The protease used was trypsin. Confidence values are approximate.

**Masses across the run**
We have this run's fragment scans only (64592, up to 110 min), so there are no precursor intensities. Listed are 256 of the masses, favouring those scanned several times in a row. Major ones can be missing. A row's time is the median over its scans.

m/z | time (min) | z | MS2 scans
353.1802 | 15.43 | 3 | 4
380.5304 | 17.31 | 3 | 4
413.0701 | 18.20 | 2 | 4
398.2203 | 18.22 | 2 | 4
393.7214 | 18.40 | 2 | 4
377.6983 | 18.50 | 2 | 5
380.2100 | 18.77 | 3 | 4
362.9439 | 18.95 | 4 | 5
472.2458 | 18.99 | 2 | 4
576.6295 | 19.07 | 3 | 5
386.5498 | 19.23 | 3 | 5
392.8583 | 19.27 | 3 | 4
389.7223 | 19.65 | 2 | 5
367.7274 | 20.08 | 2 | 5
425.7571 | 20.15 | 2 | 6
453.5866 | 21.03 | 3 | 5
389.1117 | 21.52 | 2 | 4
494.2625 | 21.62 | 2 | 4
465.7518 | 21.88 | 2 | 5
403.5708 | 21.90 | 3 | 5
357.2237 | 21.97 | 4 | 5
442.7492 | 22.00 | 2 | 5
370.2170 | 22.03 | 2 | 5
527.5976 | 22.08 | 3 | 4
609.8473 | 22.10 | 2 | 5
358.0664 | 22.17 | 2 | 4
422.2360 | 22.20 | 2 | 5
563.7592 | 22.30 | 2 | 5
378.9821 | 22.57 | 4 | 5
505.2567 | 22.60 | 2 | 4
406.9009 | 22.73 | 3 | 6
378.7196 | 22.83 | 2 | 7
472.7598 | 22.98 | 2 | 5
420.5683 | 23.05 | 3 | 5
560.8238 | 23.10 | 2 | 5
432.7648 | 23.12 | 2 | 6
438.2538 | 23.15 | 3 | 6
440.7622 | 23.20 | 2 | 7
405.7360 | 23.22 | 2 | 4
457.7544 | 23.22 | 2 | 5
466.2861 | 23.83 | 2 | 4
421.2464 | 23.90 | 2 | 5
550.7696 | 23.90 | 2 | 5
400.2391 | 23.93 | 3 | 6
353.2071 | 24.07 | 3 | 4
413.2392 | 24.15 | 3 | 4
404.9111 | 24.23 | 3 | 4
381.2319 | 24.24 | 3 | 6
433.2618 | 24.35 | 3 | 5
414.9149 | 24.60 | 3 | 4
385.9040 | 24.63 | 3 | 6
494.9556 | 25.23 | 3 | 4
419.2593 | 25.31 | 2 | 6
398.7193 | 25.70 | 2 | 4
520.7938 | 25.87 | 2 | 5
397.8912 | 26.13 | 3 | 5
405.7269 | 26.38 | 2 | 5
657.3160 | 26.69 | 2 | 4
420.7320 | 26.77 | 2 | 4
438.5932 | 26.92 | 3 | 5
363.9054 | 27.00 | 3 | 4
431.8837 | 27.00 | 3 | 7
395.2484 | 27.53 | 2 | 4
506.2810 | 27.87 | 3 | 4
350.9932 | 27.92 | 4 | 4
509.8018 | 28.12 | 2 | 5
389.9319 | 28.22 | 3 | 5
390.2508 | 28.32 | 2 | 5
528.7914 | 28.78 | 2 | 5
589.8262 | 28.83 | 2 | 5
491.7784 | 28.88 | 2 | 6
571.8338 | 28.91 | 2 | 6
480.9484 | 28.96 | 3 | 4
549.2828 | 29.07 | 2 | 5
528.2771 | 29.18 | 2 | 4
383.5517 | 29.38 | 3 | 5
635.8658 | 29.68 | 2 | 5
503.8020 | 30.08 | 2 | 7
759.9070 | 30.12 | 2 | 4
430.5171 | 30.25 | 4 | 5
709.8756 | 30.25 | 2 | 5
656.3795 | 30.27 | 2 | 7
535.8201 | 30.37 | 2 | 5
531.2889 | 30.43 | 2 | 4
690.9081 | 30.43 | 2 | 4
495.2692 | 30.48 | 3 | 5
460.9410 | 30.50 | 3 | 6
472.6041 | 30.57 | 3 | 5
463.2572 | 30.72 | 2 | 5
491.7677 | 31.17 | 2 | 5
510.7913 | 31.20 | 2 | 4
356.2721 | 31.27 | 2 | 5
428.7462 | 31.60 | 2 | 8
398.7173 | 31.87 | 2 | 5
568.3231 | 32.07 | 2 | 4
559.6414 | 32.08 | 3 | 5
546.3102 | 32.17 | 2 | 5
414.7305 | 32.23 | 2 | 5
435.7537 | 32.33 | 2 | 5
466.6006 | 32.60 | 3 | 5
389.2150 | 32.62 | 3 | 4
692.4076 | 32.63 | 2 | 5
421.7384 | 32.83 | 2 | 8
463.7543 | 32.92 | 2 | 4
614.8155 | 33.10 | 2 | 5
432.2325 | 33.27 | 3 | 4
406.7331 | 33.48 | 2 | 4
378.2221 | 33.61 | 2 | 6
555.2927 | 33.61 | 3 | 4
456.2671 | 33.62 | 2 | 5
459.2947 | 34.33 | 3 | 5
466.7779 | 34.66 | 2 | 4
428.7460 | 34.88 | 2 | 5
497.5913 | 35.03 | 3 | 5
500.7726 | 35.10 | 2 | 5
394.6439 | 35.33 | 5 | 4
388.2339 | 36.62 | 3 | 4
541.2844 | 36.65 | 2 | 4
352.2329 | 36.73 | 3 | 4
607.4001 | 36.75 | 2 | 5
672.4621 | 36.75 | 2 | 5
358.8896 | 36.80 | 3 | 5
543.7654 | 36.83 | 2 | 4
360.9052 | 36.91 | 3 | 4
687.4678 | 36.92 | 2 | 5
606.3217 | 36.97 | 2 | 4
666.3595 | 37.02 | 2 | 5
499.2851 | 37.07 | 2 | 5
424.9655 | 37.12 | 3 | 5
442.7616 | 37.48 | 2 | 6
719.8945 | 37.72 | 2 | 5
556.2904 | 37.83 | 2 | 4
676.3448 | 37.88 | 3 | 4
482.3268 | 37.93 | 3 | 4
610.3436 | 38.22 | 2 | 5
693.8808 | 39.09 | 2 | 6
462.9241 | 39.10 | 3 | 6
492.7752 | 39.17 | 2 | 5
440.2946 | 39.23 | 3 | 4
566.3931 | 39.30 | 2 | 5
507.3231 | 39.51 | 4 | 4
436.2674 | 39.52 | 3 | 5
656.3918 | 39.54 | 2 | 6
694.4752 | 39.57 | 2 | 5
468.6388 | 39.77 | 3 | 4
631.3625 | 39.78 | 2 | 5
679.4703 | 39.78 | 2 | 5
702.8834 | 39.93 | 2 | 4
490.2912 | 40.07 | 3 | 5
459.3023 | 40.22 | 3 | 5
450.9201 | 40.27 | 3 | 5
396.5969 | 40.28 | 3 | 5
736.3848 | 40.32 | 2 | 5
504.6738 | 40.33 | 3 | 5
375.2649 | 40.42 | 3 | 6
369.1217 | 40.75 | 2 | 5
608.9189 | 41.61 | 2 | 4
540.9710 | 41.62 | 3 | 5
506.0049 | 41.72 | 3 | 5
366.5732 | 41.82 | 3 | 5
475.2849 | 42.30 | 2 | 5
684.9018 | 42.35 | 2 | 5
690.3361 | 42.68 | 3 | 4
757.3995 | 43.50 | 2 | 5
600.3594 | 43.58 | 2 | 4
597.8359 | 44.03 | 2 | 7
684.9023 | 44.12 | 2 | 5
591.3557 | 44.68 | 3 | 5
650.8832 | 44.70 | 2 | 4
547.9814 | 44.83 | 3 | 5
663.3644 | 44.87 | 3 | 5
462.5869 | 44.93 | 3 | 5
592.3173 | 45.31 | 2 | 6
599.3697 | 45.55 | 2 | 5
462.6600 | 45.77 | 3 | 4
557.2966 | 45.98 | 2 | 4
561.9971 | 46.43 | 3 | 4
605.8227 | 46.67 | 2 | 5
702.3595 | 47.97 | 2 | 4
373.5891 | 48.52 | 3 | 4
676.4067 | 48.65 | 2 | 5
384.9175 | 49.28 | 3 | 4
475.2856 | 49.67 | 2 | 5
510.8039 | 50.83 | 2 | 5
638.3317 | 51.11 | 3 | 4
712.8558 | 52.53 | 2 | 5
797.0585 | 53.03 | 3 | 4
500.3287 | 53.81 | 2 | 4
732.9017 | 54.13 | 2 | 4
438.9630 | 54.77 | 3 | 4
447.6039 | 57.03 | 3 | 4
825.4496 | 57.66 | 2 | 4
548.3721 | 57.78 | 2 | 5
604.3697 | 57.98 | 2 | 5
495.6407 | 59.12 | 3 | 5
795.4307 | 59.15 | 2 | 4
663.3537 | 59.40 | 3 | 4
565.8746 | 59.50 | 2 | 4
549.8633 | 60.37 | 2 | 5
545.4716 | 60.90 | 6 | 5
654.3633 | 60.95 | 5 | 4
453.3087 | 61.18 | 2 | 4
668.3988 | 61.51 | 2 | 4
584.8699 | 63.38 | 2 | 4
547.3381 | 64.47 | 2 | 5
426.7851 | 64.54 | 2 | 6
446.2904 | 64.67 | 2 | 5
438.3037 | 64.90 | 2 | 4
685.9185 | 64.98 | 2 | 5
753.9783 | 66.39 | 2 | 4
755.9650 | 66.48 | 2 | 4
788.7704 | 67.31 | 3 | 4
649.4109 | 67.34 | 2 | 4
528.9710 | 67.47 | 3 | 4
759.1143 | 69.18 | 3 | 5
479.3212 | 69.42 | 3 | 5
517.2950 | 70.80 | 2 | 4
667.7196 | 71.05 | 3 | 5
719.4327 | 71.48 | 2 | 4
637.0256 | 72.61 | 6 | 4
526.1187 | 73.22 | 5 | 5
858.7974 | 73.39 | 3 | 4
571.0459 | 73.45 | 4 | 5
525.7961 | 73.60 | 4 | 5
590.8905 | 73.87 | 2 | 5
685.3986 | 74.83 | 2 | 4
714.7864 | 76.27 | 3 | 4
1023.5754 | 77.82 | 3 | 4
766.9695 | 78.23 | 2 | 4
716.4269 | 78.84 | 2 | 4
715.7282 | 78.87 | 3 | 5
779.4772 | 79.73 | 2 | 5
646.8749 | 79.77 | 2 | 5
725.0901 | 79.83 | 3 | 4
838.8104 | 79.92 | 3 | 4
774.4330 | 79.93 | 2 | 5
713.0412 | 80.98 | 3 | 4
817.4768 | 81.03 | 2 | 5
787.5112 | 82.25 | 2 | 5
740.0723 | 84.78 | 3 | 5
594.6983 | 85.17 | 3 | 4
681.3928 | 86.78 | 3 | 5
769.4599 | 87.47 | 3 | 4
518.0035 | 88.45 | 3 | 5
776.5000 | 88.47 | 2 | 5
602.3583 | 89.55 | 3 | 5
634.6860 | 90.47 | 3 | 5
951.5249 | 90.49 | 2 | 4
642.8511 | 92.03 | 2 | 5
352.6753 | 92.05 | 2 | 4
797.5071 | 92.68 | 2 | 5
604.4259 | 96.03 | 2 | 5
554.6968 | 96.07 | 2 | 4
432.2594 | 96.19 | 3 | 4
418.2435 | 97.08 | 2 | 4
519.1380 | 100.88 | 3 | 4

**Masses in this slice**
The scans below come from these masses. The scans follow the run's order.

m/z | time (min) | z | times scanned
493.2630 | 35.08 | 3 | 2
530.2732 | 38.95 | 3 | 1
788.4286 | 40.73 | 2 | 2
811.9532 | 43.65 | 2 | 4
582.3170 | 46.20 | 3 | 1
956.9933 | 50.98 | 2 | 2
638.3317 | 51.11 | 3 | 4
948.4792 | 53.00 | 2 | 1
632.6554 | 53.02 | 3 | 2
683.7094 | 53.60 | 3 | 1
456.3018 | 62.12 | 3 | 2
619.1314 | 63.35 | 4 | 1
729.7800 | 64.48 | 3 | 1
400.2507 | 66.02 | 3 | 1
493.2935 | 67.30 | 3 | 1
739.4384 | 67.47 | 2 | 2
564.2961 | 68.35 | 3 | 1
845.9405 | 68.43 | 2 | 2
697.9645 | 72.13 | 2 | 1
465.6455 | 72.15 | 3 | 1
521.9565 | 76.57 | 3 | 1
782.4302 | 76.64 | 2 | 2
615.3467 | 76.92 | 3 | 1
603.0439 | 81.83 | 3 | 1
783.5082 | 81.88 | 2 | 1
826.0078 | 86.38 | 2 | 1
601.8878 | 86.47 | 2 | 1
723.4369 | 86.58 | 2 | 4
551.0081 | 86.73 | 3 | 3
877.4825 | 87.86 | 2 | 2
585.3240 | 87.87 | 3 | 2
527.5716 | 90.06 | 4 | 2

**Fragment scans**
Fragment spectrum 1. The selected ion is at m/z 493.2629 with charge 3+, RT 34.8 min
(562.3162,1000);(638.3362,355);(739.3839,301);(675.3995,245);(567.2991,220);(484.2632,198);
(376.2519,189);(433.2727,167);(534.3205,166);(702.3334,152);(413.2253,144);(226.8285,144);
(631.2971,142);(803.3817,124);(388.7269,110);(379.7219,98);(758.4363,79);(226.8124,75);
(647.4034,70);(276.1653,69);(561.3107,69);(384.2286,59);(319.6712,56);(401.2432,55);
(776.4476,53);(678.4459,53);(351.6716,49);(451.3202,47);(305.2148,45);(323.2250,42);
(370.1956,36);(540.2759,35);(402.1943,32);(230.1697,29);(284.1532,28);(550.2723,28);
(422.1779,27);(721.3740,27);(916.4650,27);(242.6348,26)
Best hit: (tmtpro)-AGEITAM(ox)AHTR
Estimated probability: 99%
Fragment ions:
562.3162 b3
638.3362 y6-64
739.3839 y7-64
675.3995 b4
567.2991 y5-64
484.2632 y4
376.2519 b1
433.2727 b2
534.3205 a3
702.3334 y6
413.2253 y3
631.2971 y5
803.3817 y7
758.4363 b5-18
647.4034 a4
276.1653 y2
319.6712 y6-64^2
776.4476 b5
351.6716 y6^2
305.2148 intact tag
370.1956 y7-64^2
402.1943 y7^2
916.4650 y8
242.6348 y4^2

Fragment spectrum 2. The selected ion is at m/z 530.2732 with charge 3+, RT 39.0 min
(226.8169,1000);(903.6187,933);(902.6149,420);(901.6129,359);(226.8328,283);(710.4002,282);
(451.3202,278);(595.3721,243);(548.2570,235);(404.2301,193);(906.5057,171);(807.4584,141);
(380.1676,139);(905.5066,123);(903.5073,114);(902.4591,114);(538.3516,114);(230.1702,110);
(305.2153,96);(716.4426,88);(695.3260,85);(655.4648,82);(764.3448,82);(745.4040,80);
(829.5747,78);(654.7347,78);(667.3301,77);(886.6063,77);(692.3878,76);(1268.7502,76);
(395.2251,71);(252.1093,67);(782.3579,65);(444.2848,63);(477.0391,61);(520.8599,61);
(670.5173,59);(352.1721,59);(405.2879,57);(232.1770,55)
Best hit: HNGAPAFSPDGSK(tmtpro)
Estimated probability: 99%
Fragment ions:
710.4002 y4
451.3202 y1
595.3721 y3
548.2570 b6
404.2301 y5^2
807.4584 y5
380.1676 b4
538.3516 y2
305.2153 intact tag
695.3260 b7
764.3448 b8-18
667.3301 a7
692.3878 y4-18
395.2251 y5-18^2
252.1093 b2
782.3579 b8
352.1721 a4

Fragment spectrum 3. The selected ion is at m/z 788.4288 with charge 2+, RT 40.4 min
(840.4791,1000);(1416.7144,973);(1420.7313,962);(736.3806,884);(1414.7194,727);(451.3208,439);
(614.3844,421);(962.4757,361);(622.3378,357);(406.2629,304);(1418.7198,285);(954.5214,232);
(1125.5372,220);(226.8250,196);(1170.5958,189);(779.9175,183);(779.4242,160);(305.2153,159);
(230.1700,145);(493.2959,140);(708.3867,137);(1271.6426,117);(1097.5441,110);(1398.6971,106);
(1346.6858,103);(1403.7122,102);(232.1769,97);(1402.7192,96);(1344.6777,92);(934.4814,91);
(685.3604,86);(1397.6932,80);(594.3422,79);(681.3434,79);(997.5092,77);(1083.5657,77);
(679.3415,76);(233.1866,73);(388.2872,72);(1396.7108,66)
Best hit: (tmtpro)-TSENPEYK(tmtpro)
Estimated probability: 99%
Fragment ions:
840.4791 y4
736.3806 b4
451.3208 y1
614.3844 y2
962.4757 b6
622.3378 b3
406.2629 b1
954.5214 y5
1125.5372 b7
1170.5958 y7
779.9175 prec-17^2
779.4242 prec-18^2
305.2153 intact tag
493.2959 b2
708.3867 a4
1097.5441 a7
934.4814 a6
594.3422 a3
1083.5657 y6

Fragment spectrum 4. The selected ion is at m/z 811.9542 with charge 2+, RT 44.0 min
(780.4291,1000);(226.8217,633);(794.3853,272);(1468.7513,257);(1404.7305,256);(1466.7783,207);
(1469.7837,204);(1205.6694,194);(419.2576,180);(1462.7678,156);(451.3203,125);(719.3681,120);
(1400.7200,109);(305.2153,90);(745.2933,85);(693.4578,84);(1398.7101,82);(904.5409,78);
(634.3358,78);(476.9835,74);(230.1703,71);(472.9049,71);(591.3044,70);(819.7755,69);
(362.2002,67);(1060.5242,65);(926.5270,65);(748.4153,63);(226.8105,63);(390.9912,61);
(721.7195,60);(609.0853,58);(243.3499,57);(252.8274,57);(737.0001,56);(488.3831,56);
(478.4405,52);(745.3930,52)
Best hit: no peptide assigned

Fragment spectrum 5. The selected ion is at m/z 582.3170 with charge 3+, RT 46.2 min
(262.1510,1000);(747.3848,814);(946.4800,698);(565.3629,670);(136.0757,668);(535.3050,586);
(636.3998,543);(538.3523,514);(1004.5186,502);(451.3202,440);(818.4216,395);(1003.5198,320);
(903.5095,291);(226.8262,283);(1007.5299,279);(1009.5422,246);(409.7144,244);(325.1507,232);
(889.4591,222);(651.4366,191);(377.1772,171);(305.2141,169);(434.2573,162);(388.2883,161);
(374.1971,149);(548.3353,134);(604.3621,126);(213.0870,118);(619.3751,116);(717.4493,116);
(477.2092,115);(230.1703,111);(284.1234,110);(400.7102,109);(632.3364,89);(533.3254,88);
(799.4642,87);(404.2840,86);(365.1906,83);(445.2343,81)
Best hit: (tmtpro)-ETPDAAGYANK(tmtpro)
Estimated probability: 99%
Fragment ions:
747.3848 b4
946.4800 b7
565.3629 y2
136.0757 immonium Y
535.3050 b2
636.3998 y3
451.3202 y1
818.4216 b5
889.4591 b6
305.2141 intact tag
434.2573 b1
548.3353 y2-17
604.3621 a3
213.0870 int(PD)
619.3751 y3-17
284.1234 int(PDA)
799.4642 y4

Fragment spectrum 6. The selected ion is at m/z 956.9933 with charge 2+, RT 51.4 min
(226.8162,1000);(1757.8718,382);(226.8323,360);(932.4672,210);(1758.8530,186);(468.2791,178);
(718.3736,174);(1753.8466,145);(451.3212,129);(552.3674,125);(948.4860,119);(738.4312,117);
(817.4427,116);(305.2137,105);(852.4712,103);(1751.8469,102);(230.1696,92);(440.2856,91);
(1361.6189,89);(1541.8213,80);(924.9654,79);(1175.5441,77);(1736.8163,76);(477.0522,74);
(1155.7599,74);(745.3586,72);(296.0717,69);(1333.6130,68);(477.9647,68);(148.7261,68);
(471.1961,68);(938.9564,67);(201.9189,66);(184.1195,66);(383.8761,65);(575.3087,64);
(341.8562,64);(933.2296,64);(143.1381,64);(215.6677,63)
Best hit: (tmtpro)-YSYVDENGETK(tmtpro)
Estimated probability: 99%
Fragment ions:
932.4672 b5
468.2791 b1
718.3736 b3
451.3212 y1
552.3674 y2
948.4860 prec-17^2
738.4312 y4
817.4427 b4
305.2137 intact tag
852.4712 y5
440.2856 a1
1361.6189 b9
1175.5441 b7

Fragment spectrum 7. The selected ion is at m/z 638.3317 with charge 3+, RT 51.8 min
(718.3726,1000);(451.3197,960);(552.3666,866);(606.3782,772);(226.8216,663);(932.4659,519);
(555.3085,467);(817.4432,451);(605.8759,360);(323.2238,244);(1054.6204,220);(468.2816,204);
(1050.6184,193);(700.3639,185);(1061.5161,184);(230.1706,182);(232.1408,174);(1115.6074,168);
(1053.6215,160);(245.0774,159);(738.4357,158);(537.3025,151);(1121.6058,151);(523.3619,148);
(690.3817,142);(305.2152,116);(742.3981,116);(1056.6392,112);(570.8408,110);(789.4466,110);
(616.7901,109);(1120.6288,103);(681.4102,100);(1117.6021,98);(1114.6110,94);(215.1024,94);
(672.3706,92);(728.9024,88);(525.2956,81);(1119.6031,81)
Same neutral mass as scan 6, in a different charge state and at about the same time. Shared peaks include scan 6's b1, b3, b4, b5, y1, y2 and y4.
Best hit: (tmtpro)-YSYVDENGETK(tmtpro)
Estimated probability: 99%
Fragment ions:
718.3726 b3
451.3197 y1
552.3666 y2
932.4659 b5
555.3085 b2
817.4432 b4
468.2816 b1
700.3639 b3-18
1061.5161 b6
245.0774 int(DE)
738.4357 y4
537.3025 b2-18
690.3817 a3
305.2152 intact tag
789.4466 a4
681.4102 y3
215.1024 int(VD)

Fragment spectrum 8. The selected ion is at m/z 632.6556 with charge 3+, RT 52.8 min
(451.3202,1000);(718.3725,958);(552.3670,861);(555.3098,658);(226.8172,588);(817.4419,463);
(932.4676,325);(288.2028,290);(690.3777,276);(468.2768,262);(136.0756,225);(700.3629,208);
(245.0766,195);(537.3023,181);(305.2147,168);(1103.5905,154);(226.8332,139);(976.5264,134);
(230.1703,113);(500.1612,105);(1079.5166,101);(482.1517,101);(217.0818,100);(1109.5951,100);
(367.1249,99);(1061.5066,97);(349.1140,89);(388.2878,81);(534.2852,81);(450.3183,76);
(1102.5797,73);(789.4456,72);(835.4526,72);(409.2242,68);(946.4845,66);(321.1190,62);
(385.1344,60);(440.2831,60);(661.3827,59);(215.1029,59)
Compared with scan 6, this peptide measures about 17.03 Da lighter. Shared peaks include that scan's b1, b3, b4, b5, y1 and y2. Moved by the same mass: scan 6's y5 to 835.4526.
Best hit: (tmtpro)-YSYVDEN(-nh3)GETK(tmtpro)
Estimated probability: 70%
Alternatives: other (30%)
Fragment ions:
451.3202 y1
718.3725 b3
552.3670 y2
555.3098 b2
817.4419 b4
932.4676 b5
690.3777 a3
468.2768 b1
136.0756 immonium Y
700.3629 b3-18
245.0766 int(DE)
537.3023 b2-18
305.2147 intact tag
1079.5166 y7
217.0818 int(DE-28)
1061.5066 b6
789.4456 a4
835.4526 y5
409.2242 y5-18^2
946.4845 y6-18
385.1344 int(N(-nh3)GET)
440.2831 a1
215.1029 int(VD)

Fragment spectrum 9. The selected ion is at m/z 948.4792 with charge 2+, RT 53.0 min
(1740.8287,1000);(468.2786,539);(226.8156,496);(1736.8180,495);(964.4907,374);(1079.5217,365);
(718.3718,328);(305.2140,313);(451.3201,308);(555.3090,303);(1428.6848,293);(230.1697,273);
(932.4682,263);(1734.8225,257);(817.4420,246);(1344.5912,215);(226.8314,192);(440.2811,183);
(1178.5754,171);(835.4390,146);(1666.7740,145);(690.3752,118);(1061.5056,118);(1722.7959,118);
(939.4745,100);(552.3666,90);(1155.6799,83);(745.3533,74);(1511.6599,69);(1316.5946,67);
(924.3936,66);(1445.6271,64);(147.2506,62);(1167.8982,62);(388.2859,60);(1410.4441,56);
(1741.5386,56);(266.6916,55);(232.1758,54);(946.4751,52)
Compared with scan 6, this peptide measures about 17.03 Da lighter. Shared peaks include that scan's b1, b3, b4, b5, y1 and y2. Moved by the same mass: that scan's b9 to 1344.5912, y5 to 835.4390.
Best hit: (tmtpro)-YSYVDEN(-nh3)GETK(tmtpro)
Estimated probability: 70%
Alternatives: other (30%)
Fragment ions:
468.2786 b1
964.4907 y6
1079.5217 y7
718.3718 b3
305.2140 intact tag
451.3201 y1
555.3090 b2
1428.6848 y10
932.4682 b5
817.4420 b4
1344.5912 b9
440.2811 a1
1178.5754 y8
835.4390 y5
690.3752 a3
1061.5056 b6
939.4745 prec-18^2
552.3666 y2
1316.5946 a9
1445.6271 b10
946.4751 y6-18

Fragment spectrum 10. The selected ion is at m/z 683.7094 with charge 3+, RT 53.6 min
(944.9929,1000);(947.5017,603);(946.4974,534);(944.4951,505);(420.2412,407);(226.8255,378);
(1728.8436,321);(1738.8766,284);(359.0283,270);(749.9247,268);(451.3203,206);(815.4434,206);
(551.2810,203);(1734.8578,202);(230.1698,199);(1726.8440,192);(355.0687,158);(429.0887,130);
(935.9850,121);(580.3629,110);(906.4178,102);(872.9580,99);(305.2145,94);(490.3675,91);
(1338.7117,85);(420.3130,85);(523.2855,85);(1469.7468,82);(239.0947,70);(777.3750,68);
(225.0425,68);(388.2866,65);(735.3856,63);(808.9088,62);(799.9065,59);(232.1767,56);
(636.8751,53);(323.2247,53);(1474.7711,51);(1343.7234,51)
Best hit: (tmtpro)-DMPEEMK(tmtpro)EK(tmtpro)
Estimated probability: 99%
Fragment ions:
420.2412 b1
749.9247 y7^2
451.3203 y1
815.4434 y8^2
551.2810 b2
580.3629 y2
906.4178 b5
305.2145 intact tag
523.2855 a2
1469.7468 b7
777.3750 b4
735.3856 b7^2
799.9065 b8^2
636.8751 y5^2

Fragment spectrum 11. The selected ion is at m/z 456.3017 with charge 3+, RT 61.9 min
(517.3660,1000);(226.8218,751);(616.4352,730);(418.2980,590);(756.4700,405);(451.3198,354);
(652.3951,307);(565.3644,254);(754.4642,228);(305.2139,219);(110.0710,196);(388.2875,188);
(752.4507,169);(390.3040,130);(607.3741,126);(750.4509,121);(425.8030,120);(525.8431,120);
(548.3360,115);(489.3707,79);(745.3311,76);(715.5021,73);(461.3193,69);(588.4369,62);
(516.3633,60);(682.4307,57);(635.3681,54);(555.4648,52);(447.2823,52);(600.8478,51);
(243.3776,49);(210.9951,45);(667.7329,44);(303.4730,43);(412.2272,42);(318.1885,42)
Best hit: (tmtpro)-LVVVSNK(tmtpro)
Estimated probability: 99%
Fragment ions:
517.3660 b2
616.4352 b3
418.2980 b1
451.3198 y1
652.3951 y3
565.3644 y2
305.2139 intact tag
390.3040 a1
548.3360 y2-17
489.3707 a2
715.5021 b4
588.4369 a3
635.3681 y3-17
318.1885 y3-17^2

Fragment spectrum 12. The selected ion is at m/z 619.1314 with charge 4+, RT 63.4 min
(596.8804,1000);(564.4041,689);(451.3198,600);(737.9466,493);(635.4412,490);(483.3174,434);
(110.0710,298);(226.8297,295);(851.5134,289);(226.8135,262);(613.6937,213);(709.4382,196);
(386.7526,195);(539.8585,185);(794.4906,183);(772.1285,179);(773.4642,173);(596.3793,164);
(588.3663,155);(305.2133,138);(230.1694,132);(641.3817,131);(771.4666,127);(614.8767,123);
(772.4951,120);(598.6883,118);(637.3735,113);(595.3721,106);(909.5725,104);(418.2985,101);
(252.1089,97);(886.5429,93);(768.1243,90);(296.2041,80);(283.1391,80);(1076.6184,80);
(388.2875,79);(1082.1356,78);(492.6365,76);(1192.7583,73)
Best hit: (tmtpro)-IK(tmtpro)DINPQGINHALK(tmtpro)
Estimated probability: 99%
Fragment ions:
596.8804 b5^2
564.4041 y2
451.3198 y1
737.9466 b8^2
635.4412 y3
483.3174 b3^2
110.0710 immonium H
851.5134 b10^2
613.6937 b11^3
709.4382 b7^2
386.7526 y4^2
539.8585 b4^2
794.4906 b9^2
588.3663 b5-17^2
305.2133 intact tag
641.3817 y9^2
614.8767 prec-17^4
772.4951 y4
637.3735 b12^3
418.2985 b1
252.1089 int(NH)
886.5429 y5
283.1391 int(PQG)
1192.7583 b5

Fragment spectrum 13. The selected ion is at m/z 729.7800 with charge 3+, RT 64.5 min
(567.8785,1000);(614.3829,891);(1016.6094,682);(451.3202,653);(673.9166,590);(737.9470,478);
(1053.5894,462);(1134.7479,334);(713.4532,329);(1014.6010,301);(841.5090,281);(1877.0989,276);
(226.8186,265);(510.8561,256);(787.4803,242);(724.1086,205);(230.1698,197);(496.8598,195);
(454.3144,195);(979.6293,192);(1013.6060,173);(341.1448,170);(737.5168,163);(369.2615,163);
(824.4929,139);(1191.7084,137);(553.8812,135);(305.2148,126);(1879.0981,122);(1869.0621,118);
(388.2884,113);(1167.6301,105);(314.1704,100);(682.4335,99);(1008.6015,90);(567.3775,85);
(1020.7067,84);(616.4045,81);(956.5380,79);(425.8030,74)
Best hit: (tmtpro)-K(tmtpro)LGLNPDQVYK(tmtpro)
Estimated probability: 99%
Fragment ions:
567.8785 b5^2
614.3829 y2
451.3202 y1
673.9166 b7^2
737.9470 b8^2
1053.5894 y6
1134.7479 b5
713.4532 y3
841.5090 y4
510.8561 b4^2
787.4803 b9^2
724.1086 prec-17^3
454.3144 b3^2
341.1448 int(PDQ)
737.5168 b1
369.2615 b1^2
305.2148 intact tag
1167.6301 y7
1020.7067 b4
616.4045 b6^2
956.5380 y5
425.8030 b2^2

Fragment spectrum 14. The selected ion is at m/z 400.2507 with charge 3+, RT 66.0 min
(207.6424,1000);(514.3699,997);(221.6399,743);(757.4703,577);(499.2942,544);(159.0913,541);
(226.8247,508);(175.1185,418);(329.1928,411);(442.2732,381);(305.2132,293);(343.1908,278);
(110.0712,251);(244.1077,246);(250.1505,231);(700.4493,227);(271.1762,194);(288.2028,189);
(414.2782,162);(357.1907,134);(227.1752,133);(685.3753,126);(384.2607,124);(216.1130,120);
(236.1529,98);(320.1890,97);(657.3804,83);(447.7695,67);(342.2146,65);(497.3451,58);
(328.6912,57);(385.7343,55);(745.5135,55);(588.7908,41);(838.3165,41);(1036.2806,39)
Best hit: (tmtpro)-HGWILLR
Estimated probability: 98%
Fragment ions:
514.3699 y4
221.6399 b1^2
757.4703 y6
499.2942 b2
159.0913 immonium W
175.1185 y1
442.2732 b1
305.2132 intact tag
343.1908 b3^2
110.0712 immonium H
244.1077 int(GW)
250.1505 b2^2
700.4493 y5
271.1762 y2-17
288.2028 y2
414.2782 a1
357.1907 int(GWI)
227.1752 int(IL)
685.3753 b3
384.2607 y3-17
216.1130 int(GW-28)
657.3804 a3
342.2146 y5-17^2
497.3451 y4-17

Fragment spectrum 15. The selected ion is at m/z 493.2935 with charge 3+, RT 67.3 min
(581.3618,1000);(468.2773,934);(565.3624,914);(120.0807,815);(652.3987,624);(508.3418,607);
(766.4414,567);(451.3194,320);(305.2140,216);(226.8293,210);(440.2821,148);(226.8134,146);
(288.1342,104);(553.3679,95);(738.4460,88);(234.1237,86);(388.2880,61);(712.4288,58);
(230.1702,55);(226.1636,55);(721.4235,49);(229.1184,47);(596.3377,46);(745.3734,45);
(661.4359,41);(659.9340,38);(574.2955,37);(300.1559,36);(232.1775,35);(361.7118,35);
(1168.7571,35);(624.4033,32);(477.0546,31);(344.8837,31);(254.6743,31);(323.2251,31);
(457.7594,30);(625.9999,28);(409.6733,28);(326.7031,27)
Best hit: (tmtpro)-YLANFGGK(tmtpro)
Estimated probability: 99%
Fragment ions:
581.3618 b2
468.2773 b1
565.3624 y3
120.0807 immonium F
652.3987 b3
508.3418 y2
766.4414 b4
451.3194 y1
305.2140 intact tag
440.2821 a1
553.3679 a2
738.4460 a4
712.4288 y4
226.1636 y1^2
624.4033 a3
254.6743 y2^2

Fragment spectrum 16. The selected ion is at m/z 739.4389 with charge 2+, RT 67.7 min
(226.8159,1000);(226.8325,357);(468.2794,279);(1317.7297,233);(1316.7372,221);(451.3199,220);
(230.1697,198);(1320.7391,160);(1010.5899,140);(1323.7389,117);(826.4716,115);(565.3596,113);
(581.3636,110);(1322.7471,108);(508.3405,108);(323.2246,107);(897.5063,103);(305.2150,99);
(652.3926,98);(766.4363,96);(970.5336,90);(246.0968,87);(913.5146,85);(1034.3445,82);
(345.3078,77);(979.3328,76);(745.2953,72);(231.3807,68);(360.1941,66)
The same neutral mass as scan 15, at another charge and at about the same time. The peaks in common include scan 15's b1, b2, b3, b4, y1, y2 and y3.
Best hit: (tmtpro)-YLANFGGK(tmtpro)
Estimated probability: 99%
Fragment ions:
468.2794 b1
451.3199 y1
1010.5899 y7
826.4716 y5
565.3596 y3
581.3636 b2
508.3405 y2
897.5063 y6
305.2150 intact tag
652.3926 b3
766.4363 b4
970.5336 b6
913.5146 b5

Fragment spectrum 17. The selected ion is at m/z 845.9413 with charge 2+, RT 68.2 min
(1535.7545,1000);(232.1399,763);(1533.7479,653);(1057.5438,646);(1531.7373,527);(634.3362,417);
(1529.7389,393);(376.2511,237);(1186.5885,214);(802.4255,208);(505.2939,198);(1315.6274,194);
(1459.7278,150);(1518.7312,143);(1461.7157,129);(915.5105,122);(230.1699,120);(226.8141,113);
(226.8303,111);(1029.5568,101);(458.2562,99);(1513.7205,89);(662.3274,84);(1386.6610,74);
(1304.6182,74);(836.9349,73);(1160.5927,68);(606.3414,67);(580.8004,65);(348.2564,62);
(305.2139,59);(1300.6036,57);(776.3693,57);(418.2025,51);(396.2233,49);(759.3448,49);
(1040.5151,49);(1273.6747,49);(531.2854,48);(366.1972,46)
Best hit: (tmtpro)-AEEPALNMLADGR
Estimated probability: 99%
Fragment ions:
232.1399 y2
1057.5438 y10
634.3362 b3
376.2511 b1
1186.5885 y11
802.4255 b5
505.2939 b2
1315.6274 y12
1459.7278 b11
915.5105 b6
1029.5568 b7
662.3274 y6
836.9349 prec-18^2
1160.5927 b8
606.3414 a3
348.2564 a1
305.2139 intact tag
776.3693 y7
418.2025 y4
396.2233 int(PALN)
759.3448 y7-17
1040.5151 y10-17
1273.6747 b9
531.2854 y5

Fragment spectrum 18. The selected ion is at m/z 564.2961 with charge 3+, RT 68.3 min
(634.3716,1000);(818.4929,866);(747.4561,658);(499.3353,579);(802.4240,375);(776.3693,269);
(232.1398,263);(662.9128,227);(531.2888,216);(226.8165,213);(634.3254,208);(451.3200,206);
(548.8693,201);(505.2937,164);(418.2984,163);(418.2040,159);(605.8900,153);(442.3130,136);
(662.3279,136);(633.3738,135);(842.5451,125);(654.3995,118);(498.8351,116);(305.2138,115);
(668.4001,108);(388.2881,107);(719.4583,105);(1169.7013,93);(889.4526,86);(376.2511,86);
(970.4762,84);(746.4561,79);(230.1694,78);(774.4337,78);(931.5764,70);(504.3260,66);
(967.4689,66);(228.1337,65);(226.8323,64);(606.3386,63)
Same neutral mass as scan 17, in a different charge state and at about the same time. The peaks in common include that scan's b1, b2, b5, y2, y4, y5, y6 and y7.
Best hit: (tmtpro)-AEEPALNMLADGR
Estimated probability: 99%
Fragment ions:
802.4240 b5
776.3693 y7
232.1398 y2
531.2888 y5
505.2937 b2
418.2040 y4
662.3279 y6
305.2138 intact tag
889.4526 y8
376.2511 b1
774.4337 a5
606.3386 a3
Probable second peptide in the scan: (tmtpro)-LTDLAINNVNK(tmtpro)K(tmtpro)/4 at m/z 564.60, with y1 451.3200, b3 634.3716, b4 747.4561, b5 818.4929, b6 931.5764

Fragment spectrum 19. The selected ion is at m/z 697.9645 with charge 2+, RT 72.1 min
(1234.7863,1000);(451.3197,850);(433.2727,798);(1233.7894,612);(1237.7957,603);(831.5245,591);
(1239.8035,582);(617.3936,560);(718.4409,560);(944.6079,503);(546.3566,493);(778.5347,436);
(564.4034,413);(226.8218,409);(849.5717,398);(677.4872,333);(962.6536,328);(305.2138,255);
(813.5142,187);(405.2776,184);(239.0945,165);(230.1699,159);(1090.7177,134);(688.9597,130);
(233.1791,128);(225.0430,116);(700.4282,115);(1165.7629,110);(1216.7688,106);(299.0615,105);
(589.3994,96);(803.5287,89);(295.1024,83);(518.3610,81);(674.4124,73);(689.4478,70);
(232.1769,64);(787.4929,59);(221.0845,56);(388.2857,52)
Best hit: (tmtpro)-QLATLIK(tmtpro)
Estimated probability: 90%
Alternatives: (tmtpro)-QLATLLK(tmtpro) (5%)
The I/L forms fit the peaks equally well.
Fragment ions (best match):
451.3197 y1
433.2727 b1
831.5245 b5
617.3936 b3
718.4409 b4
944.6079 b6
546.3566 b2
778.5347 y4
564.4034 y2
849.5717 y5
677.4872 y3
962.6536 y6
305.2138 intact tag
813.5142 b5-18
405.2776 a1
688.9597 prec-18^2
700.4282 b4-18
589.3994 a3
803.5287 a5
518.3610 a2
689.4478 prec-17^2

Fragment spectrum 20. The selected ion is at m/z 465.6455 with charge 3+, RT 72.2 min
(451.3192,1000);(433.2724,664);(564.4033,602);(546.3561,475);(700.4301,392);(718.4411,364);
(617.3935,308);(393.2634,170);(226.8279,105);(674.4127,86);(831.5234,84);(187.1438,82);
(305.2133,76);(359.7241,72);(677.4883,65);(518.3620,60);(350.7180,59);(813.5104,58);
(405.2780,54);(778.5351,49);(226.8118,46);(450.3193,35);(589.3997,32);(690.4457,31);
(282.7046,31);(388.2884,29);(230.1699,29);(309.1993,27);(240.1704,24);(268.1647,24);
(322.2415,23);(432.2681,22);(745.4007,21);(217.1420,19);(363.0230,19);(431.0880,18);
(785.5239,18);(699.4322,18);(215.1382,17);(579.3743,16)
Same neutral mass as scan 19, at another charge and at about the same time. The peaks in common include that scan's b2, b3, b4, b5, y1, y2, y3 and y4.
Best hit: (tmtpro)-QLATLIK(tmtpro)
Estimated probability: 90%
Alternatives: (tmtpro)-QLATLLK(tmtpro) (5%)
The I/L forms fit the peaks equally well.
Fragment ions (best match):
451.3192 y1
433.2724 b1
564.4033 y2
546.3561 b2
700.4301 b4-18
718.4411 b4
617.3935 b3
831.5234 b5
187.1438 int(TL-28)
305.2133 intact tag
677.4883 y3
518.3620 a2
813.5104 b5-18
405.2780 a1
778.5351 y4
589.3997 a3
690.4457 a4
282.7046 y2^2
215.1382 int(TL)

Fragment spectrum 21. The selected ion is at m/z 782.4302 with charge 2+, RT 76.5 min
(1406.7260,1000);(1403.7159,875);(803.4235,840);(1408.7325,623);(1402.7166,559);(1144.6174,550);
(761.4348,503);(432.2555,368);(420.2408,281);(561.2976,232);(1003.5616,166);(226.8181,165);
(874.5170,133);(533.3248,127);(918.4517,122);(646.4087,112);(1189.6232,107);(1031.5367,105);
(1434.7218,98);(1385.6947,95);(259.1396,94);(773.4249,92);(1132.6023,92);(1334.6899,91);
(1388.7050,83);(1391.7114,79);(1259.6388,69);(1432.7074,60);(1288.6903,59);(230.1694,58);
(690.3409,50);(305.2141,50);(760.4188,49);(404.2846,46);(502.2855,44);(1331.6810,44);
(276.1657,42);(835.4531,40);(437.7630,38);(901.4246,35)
Best hit: (tmtpro)-DLLDLEEGVTR
Estimated probability: 99%
Fragment ions:
803.4235 y7
1144.6174 y10
761.4348 b4
432.2555 y4
420.2408 b1
561.2976 y5
1003.5616 b6
874.5170 b5
533.3248 b2
918.4517 y8
646.4087 b3
1189.6232 b8
1031.5367 y9
259.1396 y2-17
773.4249 prec-18^2
1132.6023 b7
1288.6903 b9
690.3409 y6
305.2141 intact tag
276.1657 y2
901.4246 y8-17

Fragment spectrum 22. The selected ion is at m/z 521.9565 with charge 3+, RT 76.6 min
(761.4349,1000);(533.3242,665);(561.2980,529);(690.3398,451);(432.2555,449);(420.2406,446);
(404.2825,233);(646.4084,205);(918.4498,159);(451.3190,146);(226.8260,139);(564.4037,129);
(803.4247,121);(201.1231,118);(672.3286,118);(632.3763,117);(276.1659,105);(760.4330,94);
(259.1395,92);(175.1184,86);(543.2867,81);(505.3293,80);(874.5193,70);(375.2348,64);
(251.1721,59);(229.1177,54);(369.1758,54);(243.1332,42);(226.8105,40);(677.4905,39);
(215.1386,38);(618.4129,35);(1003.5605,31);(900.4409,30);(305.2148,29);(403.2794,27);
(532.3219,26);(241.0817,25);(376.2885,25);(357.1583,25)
Same neutral mass as scan 21, in a different charge state and at about the same time. The peaks in common include that scan's b5, b6, y2, y4, y5, y6, y7 and y8.
Best hit: (tmtpro)-DLLDLEEGVTR
Estimated probability: 99%
Fragment ions:
761.4349 b4
533.3242 b2
561.2980 y5
690.3398 y6
432.2555 y4
420.2406 b1
646.4084 b3
918.4498 y8
803.4247 y7
201.1231 int(VT)
672.3286 y6-18
276.1659 y2
259.1395 y2-17
175.1184 y1
543.2867 y5-18
505.3293 a2
874.5193 b5
375.2348 y3
229.1177 int(LD)
243.1332 int(LE)
215.1386 int(LE-28)
618.4129 a3
1003.5605 b6
900.4409 y8-18
305.2148 intact tag

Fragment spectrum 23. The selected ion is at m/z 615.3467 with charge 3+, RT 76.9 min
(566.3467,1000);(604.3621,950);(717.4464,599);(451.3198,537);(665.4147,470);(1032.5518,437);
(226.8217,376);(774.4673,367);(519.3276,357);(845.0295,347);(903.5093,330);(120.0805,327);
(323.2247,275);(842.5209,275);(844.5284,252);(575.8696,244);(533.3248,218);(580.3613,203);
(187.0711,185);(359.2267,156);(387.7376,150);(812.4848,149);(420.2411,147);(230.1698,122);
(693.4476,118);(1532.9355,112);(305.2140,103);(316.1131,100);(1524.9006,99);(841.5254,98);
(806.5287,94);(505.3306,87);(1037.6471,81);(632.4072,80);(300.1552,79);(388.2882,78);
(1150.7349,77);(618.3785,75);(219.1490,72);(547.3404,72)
Best hit: (tmtpro)-DIALGEEFVN(deam)K(tmtpro)
Estimated probability: 99%
Fragment ions:
566.3467 y2
604.3621 b3
717.4464 b4
451.3198 y1
665.4147 y3
1032.5518 b7
774.4673 b5
903.5093 b6
120.0805 immonium F
533.3248 b2
187.0711 int(GE)
812.4848 y4
420.2411 b1
305.2140 intact tag
316.1131 int(GEE)
505.3306 a2
300.1552 int(LGE)

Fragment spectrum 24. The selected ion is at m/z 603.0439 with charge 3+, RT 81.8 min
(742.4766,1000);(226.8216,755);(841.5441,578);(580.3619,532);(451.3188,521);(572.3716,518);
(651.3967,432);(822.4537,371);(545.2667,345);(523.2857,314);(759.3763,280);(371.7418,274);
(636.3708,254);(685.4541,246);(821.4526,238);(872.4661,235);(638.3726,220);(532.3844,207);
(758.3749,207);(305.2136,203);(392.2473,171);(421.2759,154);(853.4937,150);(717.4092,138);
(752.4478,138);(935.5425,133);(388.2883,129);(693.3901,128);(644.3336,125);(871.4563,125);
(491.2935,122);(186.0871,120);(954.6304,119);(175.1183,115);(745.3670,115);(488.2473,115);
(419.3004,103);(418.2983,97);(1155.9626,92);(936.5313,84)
Best hit: (tmtpro)-PLGIGVLTTAEK(tmtpro)
Estimated probability: 99%
Fragment ions:
742.4766 b5
841.5441 b6
580.3619 y2
451.3188 y1
572.3716 b3
651.3967 y3
685.4541 b4
638.3726 y10-17^2
305.2136 intact tag
853.4937 y5
752.4478 y4
954.6304 b7

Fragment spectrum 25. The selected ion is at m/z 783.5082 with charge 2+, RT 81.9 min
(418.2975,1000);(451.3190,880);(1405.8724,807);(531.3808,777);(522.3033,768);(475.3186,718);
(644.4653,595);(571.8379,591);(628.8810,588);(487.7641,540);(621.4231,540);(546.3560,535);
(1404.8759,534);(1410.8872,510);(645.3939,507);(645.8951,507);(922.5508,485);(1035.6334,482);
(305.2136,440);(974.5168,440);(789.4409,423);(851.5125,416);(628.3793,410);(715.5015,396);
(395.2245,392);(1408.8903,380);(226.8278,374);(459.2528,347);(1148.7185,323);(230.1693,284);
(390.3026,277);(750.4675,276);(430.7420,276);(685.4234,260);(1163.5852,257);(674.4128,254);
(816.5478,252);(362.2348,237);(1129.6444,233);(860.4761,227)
Best hit: (tmtpro)-LILATEGLK(tmtpro)
Estimated probability: 99%
Fragment ions:
418.2975 b1
451.3190 y1
531.3808 b2
644.4653 b3
621.4231 y3
922.5508 y6
1035.6334 y7
305.2136 intact tag
851.5125 y5
715.5015 b4
1148.7185 y8
390.3026 a1
750.4675 y4
816.5478 b5
Probable second peptide in the scan: (tmtpro)-GIAQDAGGMGLMIAFTPHDGK(tmtpro)K(tmtpro)/4 at m/z 782.69, with b2 475.3186, b3 546.3560, b4 674.4128, b5 789.4409, b6 860.4761, b8 974.5168

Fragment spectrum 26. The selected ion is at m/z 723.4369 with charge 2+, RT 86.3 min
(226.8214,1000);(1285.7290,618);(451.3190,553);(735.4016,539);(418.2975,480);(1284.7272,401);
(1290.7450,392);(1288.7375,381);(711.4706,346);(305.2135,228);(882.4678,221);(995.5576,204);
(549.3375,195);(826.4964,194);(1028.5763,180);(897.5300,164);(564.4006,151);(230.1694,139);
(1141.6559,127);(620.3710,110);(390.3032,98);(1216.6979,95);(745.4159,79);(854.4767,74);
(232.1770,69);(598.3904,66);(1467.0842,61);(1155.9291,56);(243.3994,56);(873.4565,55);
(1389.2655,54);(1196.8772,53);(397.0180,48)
Best hit: (tmtpro)-LMADFLK(tmtpro)
Estimated probability: 99%
Fragment ions:
451.3190 y1
735.4016 b4
418.2975 b1
711.4706 y3
305.2135 intact tag
882.4678 b5
995.5576 b6
549.3375 b2
826.4964 y4
1028.5763 y6
897.5300 y5
564.4006 y2
620.3710 b3
390.3032 a1
854.4767 a5

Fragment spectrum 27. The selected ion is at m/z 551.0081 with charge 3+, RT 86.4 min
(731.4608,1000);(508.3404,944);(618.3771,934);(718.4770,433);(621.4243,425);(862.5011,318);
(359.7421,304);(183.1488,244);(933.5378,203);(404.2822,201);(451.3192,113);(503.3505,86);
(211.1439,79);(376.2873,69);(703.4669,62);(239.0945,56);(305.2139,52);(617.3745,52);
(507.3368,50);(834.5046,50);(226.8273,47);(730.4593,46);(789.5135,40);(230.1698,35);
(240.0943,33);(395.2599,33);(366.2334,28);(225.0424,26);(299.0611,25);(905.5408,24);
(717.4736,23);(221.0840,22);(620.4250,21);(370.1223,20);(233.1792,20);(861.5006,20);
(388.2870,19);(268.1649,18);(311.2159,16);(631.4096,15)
Best hit: (tmtpro)-VVDLMAPLGK(tmtpro)
Estimated probability: 99%
Fragment ions:
731.4608 b4
508.3404 y2
618.3771 b3
718.4770 y4
621.4243 y3
862.5011 b5
359.7421 y4^2
183.1488 int(PL-28)
933.5378 b6
404.2822 b1
451.3192 y1
503.3505 b2
211.1439 int(PL)
376.2873 a1
703.4669 a4
305.2139 intact tag
834.5046 a5
789.5135 y5
395.2599 y5^2
905.5408 a6
268.1649 int(PLG)
311.2159 y3^2

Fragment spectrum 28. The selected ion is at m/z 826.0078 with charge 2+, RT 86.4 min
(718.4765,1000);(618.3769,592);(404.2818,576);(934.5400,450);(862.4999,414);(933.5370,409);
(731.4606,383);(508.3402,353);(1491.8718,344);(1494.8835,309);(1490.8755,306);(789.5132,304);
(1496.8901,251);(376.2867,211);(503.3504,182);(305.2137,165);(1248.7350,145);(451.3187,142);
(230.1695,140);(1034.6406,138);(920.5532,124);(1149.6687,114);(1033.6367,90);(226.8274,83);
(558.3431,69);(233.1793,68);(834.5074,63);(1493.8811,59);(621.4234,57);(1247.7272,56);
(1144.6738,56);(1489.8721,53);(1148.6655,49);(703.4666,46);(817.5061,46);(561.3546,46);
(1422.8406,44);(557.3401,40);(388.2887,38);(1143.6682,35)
The same neutral mass as scan 27, in a different charge state and at about the same time. Recurring here: scan 27's b4, b5, b6, y1, y2, y3, y4 and y5.
Best hit: (tmtpro)-VVDLMAPLGK(tmtpro)
Estimated probability: 99%
Fragment ions:
718.4765 y4
618.3769 b3
404.2818 b1
934.5400 b6 isotope
862.4999 b5
933.5370 b6
731.4606 b4
508.3402 y2
789.5132 y5
376.2867 a1
503.3504 b2
305.2137 intact tag
451.3187 y1
920.5532 y6
1033.6367 y7
834.5074 a5
621.4234 y3
1247.7272 y9
1148.6655 y8
703.4666 a4
1143.6682 b8

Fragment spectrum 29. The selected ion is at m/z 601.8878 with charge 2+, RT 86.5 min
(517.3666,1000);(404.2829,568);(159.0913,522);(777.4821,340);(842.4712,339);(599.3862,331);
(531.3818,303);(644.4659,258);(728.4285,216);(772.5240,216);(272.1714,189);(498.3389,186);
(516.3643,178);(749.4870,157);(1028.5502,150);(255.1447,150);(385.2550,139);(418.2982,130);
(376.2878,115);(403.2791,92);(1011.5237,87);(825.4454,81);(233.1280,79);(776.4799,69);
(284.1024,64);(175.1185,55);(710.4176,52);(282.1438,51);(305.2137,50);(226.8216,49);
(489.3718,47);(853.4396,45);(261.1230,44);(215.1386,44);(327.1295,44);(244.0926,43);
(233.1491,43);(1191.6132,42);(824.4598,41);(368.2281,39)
Best hit: (tmtpro)-LLIQPTTL
Estimated probability: 70%
Alternatives: other (30%)
Fragment ions:
531.3818 b2
644.4659 b3
772.5240 b4
418.2982 b1
305.2137 intact tag
215.1386 y2-18
233.1491 y2
Probable second peptide in the scan: (tmtpro)-VIPYWNETILPR/3 at m/z 602.35, with y1 175.1185, y2 272.1714, y3 385.2550, y4 498.3389, b2 517.3666, y5 599.3862, y6 728.4285, b4 777.4821, y7 842.4712, y8 1028.5502, y9 1191.6132

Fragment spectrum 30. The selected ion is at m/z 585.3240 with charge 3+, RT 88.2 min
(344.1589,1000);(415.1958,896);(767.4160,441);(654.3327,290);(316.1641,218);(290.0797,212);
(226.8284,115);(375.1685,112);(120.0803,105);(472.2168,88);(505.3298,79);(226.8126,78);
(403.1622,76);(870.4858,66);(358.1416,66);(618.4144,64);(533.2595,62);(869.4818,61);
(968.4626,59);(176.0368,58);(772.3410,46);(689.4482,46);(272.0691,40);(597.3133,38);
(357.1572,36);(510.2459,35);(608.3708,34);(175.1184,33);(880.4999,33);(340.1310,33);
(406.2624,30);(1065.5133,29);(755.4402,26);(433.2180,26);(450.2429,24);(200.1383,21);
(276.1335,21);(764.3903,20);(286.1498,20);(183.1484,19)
Best hit: (tmtpro)-TVIAPPVFDFGMR
Estimated probability: 90%
Fragment ions:
120.0803 immonium F
505.3298 b2
618.4144 b3
533.2595 y9^2
968.4626 y8
772.3410 y6
689.4482 b4
510.2459 y4
175.1184 y1
406.2624 b1
1065.5133 y9

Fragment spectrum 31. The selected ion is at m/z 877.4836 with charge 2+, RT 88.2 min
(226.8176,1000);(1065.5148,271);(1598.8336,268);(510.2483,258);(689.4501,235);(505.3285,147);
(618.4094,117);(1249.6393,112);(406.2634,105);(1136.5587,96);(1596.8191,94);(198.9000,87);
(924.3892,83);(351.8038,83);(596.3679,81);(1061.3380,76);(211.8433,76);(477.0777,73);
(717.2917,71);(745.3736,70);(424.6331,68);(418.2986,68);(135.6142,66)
The same neutral mass as scan 30, at another charge and at about the same time. The peaks in common include that scan's b1, b2, b3, b4, y4 and y9.
Best hit: (tmtpro)-TVIAPPVFDFGMR
Estimated probability: 90%
Fragment ions:
1065.5148 y9
510.2483 y4
689.4501 b4
505.3285 b2
618.4094 b3
1249.6393 y11
406.2634 b1
1136.5587 y10

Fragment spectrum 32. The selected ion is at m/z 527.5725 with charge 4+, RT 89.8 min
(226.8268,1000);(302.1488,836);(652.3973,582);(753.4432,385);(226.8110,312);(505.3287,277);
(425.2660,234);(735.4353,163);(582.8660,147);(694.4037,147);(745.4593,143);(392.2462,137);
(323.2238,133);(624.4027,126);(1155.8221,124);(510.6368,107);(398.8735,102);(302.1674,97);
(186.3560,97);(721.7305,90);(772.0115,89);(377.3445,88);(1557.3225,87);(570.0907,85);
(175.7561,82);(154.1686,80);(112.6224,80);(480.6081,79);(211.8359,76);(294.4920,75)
Best hit: unassigned

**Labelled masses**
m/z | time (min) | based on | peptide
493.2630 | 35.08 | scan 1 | (tmtpro)-AGEITAM(ox)AHTR
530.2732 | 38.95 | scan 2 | HNGAPAFSPDGSK(tmtpro)
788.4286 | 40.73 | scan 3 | (tmtpro)-TSENPEYK(tmtpro)
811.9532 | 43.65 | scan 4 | not assigned
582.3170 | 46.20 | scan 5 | (tmtpro)-ETPDAAGYANK(tmtpro)
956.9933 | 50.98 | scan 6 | (tmtpro)-YSYVDENGETK(tmtpro)
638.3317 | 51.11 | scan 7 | (tmtpro)-YSYVDENGETK(tmtpro)
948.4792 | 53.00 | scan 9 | (tmtpro)-YSYVDEN(-nh3)GETK(tmtpro) (uncertain)
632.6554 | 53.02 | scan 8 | (tmtpro)-YSYVDEN(-nh3)GETK(tmtpro) (uncertain)
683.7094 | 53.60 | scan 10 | (tmtpro)-DMPEEMK(tmtpro)EK(tmtpro)
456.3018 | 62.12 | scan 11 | (tmtpro)-LVVVSNK(tmtpro)
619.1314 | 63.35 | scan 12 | (tmtpro)-IK(tmtpro)DINPQGINHALK(tmtpro)
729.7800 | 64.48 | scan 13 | (tmtpro)-K(tmtpro)LGLNPDQVYK(tmtpro)
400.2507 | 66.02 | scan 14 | (tmtpro)-HGWILLR
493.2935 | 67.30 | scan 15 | (tmtpro)-YLANFGGK(tmtpro)
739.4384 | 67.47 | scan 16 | (tmtpro)-YLANFGGK(tmtpro)
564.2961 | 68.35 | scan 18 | (tmtpro)-AEEPALNMLADGR
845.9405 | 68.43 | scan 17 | (tmtpro)-AEEPALNMLADGR
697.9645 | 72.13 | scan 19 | (tmtpro)-QLATLIK(tmtpro)
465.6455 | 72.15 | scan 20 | (tmtpro)-QLATLIK(tmtpro)
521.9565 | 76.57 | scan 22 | (tmtpro)-DLLDLEEGVTR
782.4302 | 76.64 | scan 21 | (tmtpro)-DLLDLEEGVTR
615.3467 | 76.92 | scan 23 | (tmtpro)-DIALGEEFVN(deam)K(tmtpro)
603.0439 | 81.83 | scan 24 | (tmtpro)-PLGIGVLTTAEK(tmtpro)
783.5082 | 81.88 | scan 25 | (tmtpro)-LILATEGLK(tmtpro)
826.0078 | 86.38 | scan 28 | (tmtpro)-VVDLMAPLGK(tmtpro)
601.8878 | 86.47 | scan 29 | (tmtpro)-LLIQPTTL (uncertain)
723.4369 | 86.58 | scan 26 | (tmtpro)-LMADFLK(tmtpro)
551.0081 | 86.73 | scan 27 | (tmtpro)-VVDLMAPLGK(tmtpro)
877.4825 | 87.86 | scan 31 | (tmtpro)-TVIAPPVFDFGMR
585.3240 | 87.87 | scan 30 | (tmtpro)-TVIAPPVFDFGMR
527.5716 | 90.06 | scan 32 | not assigned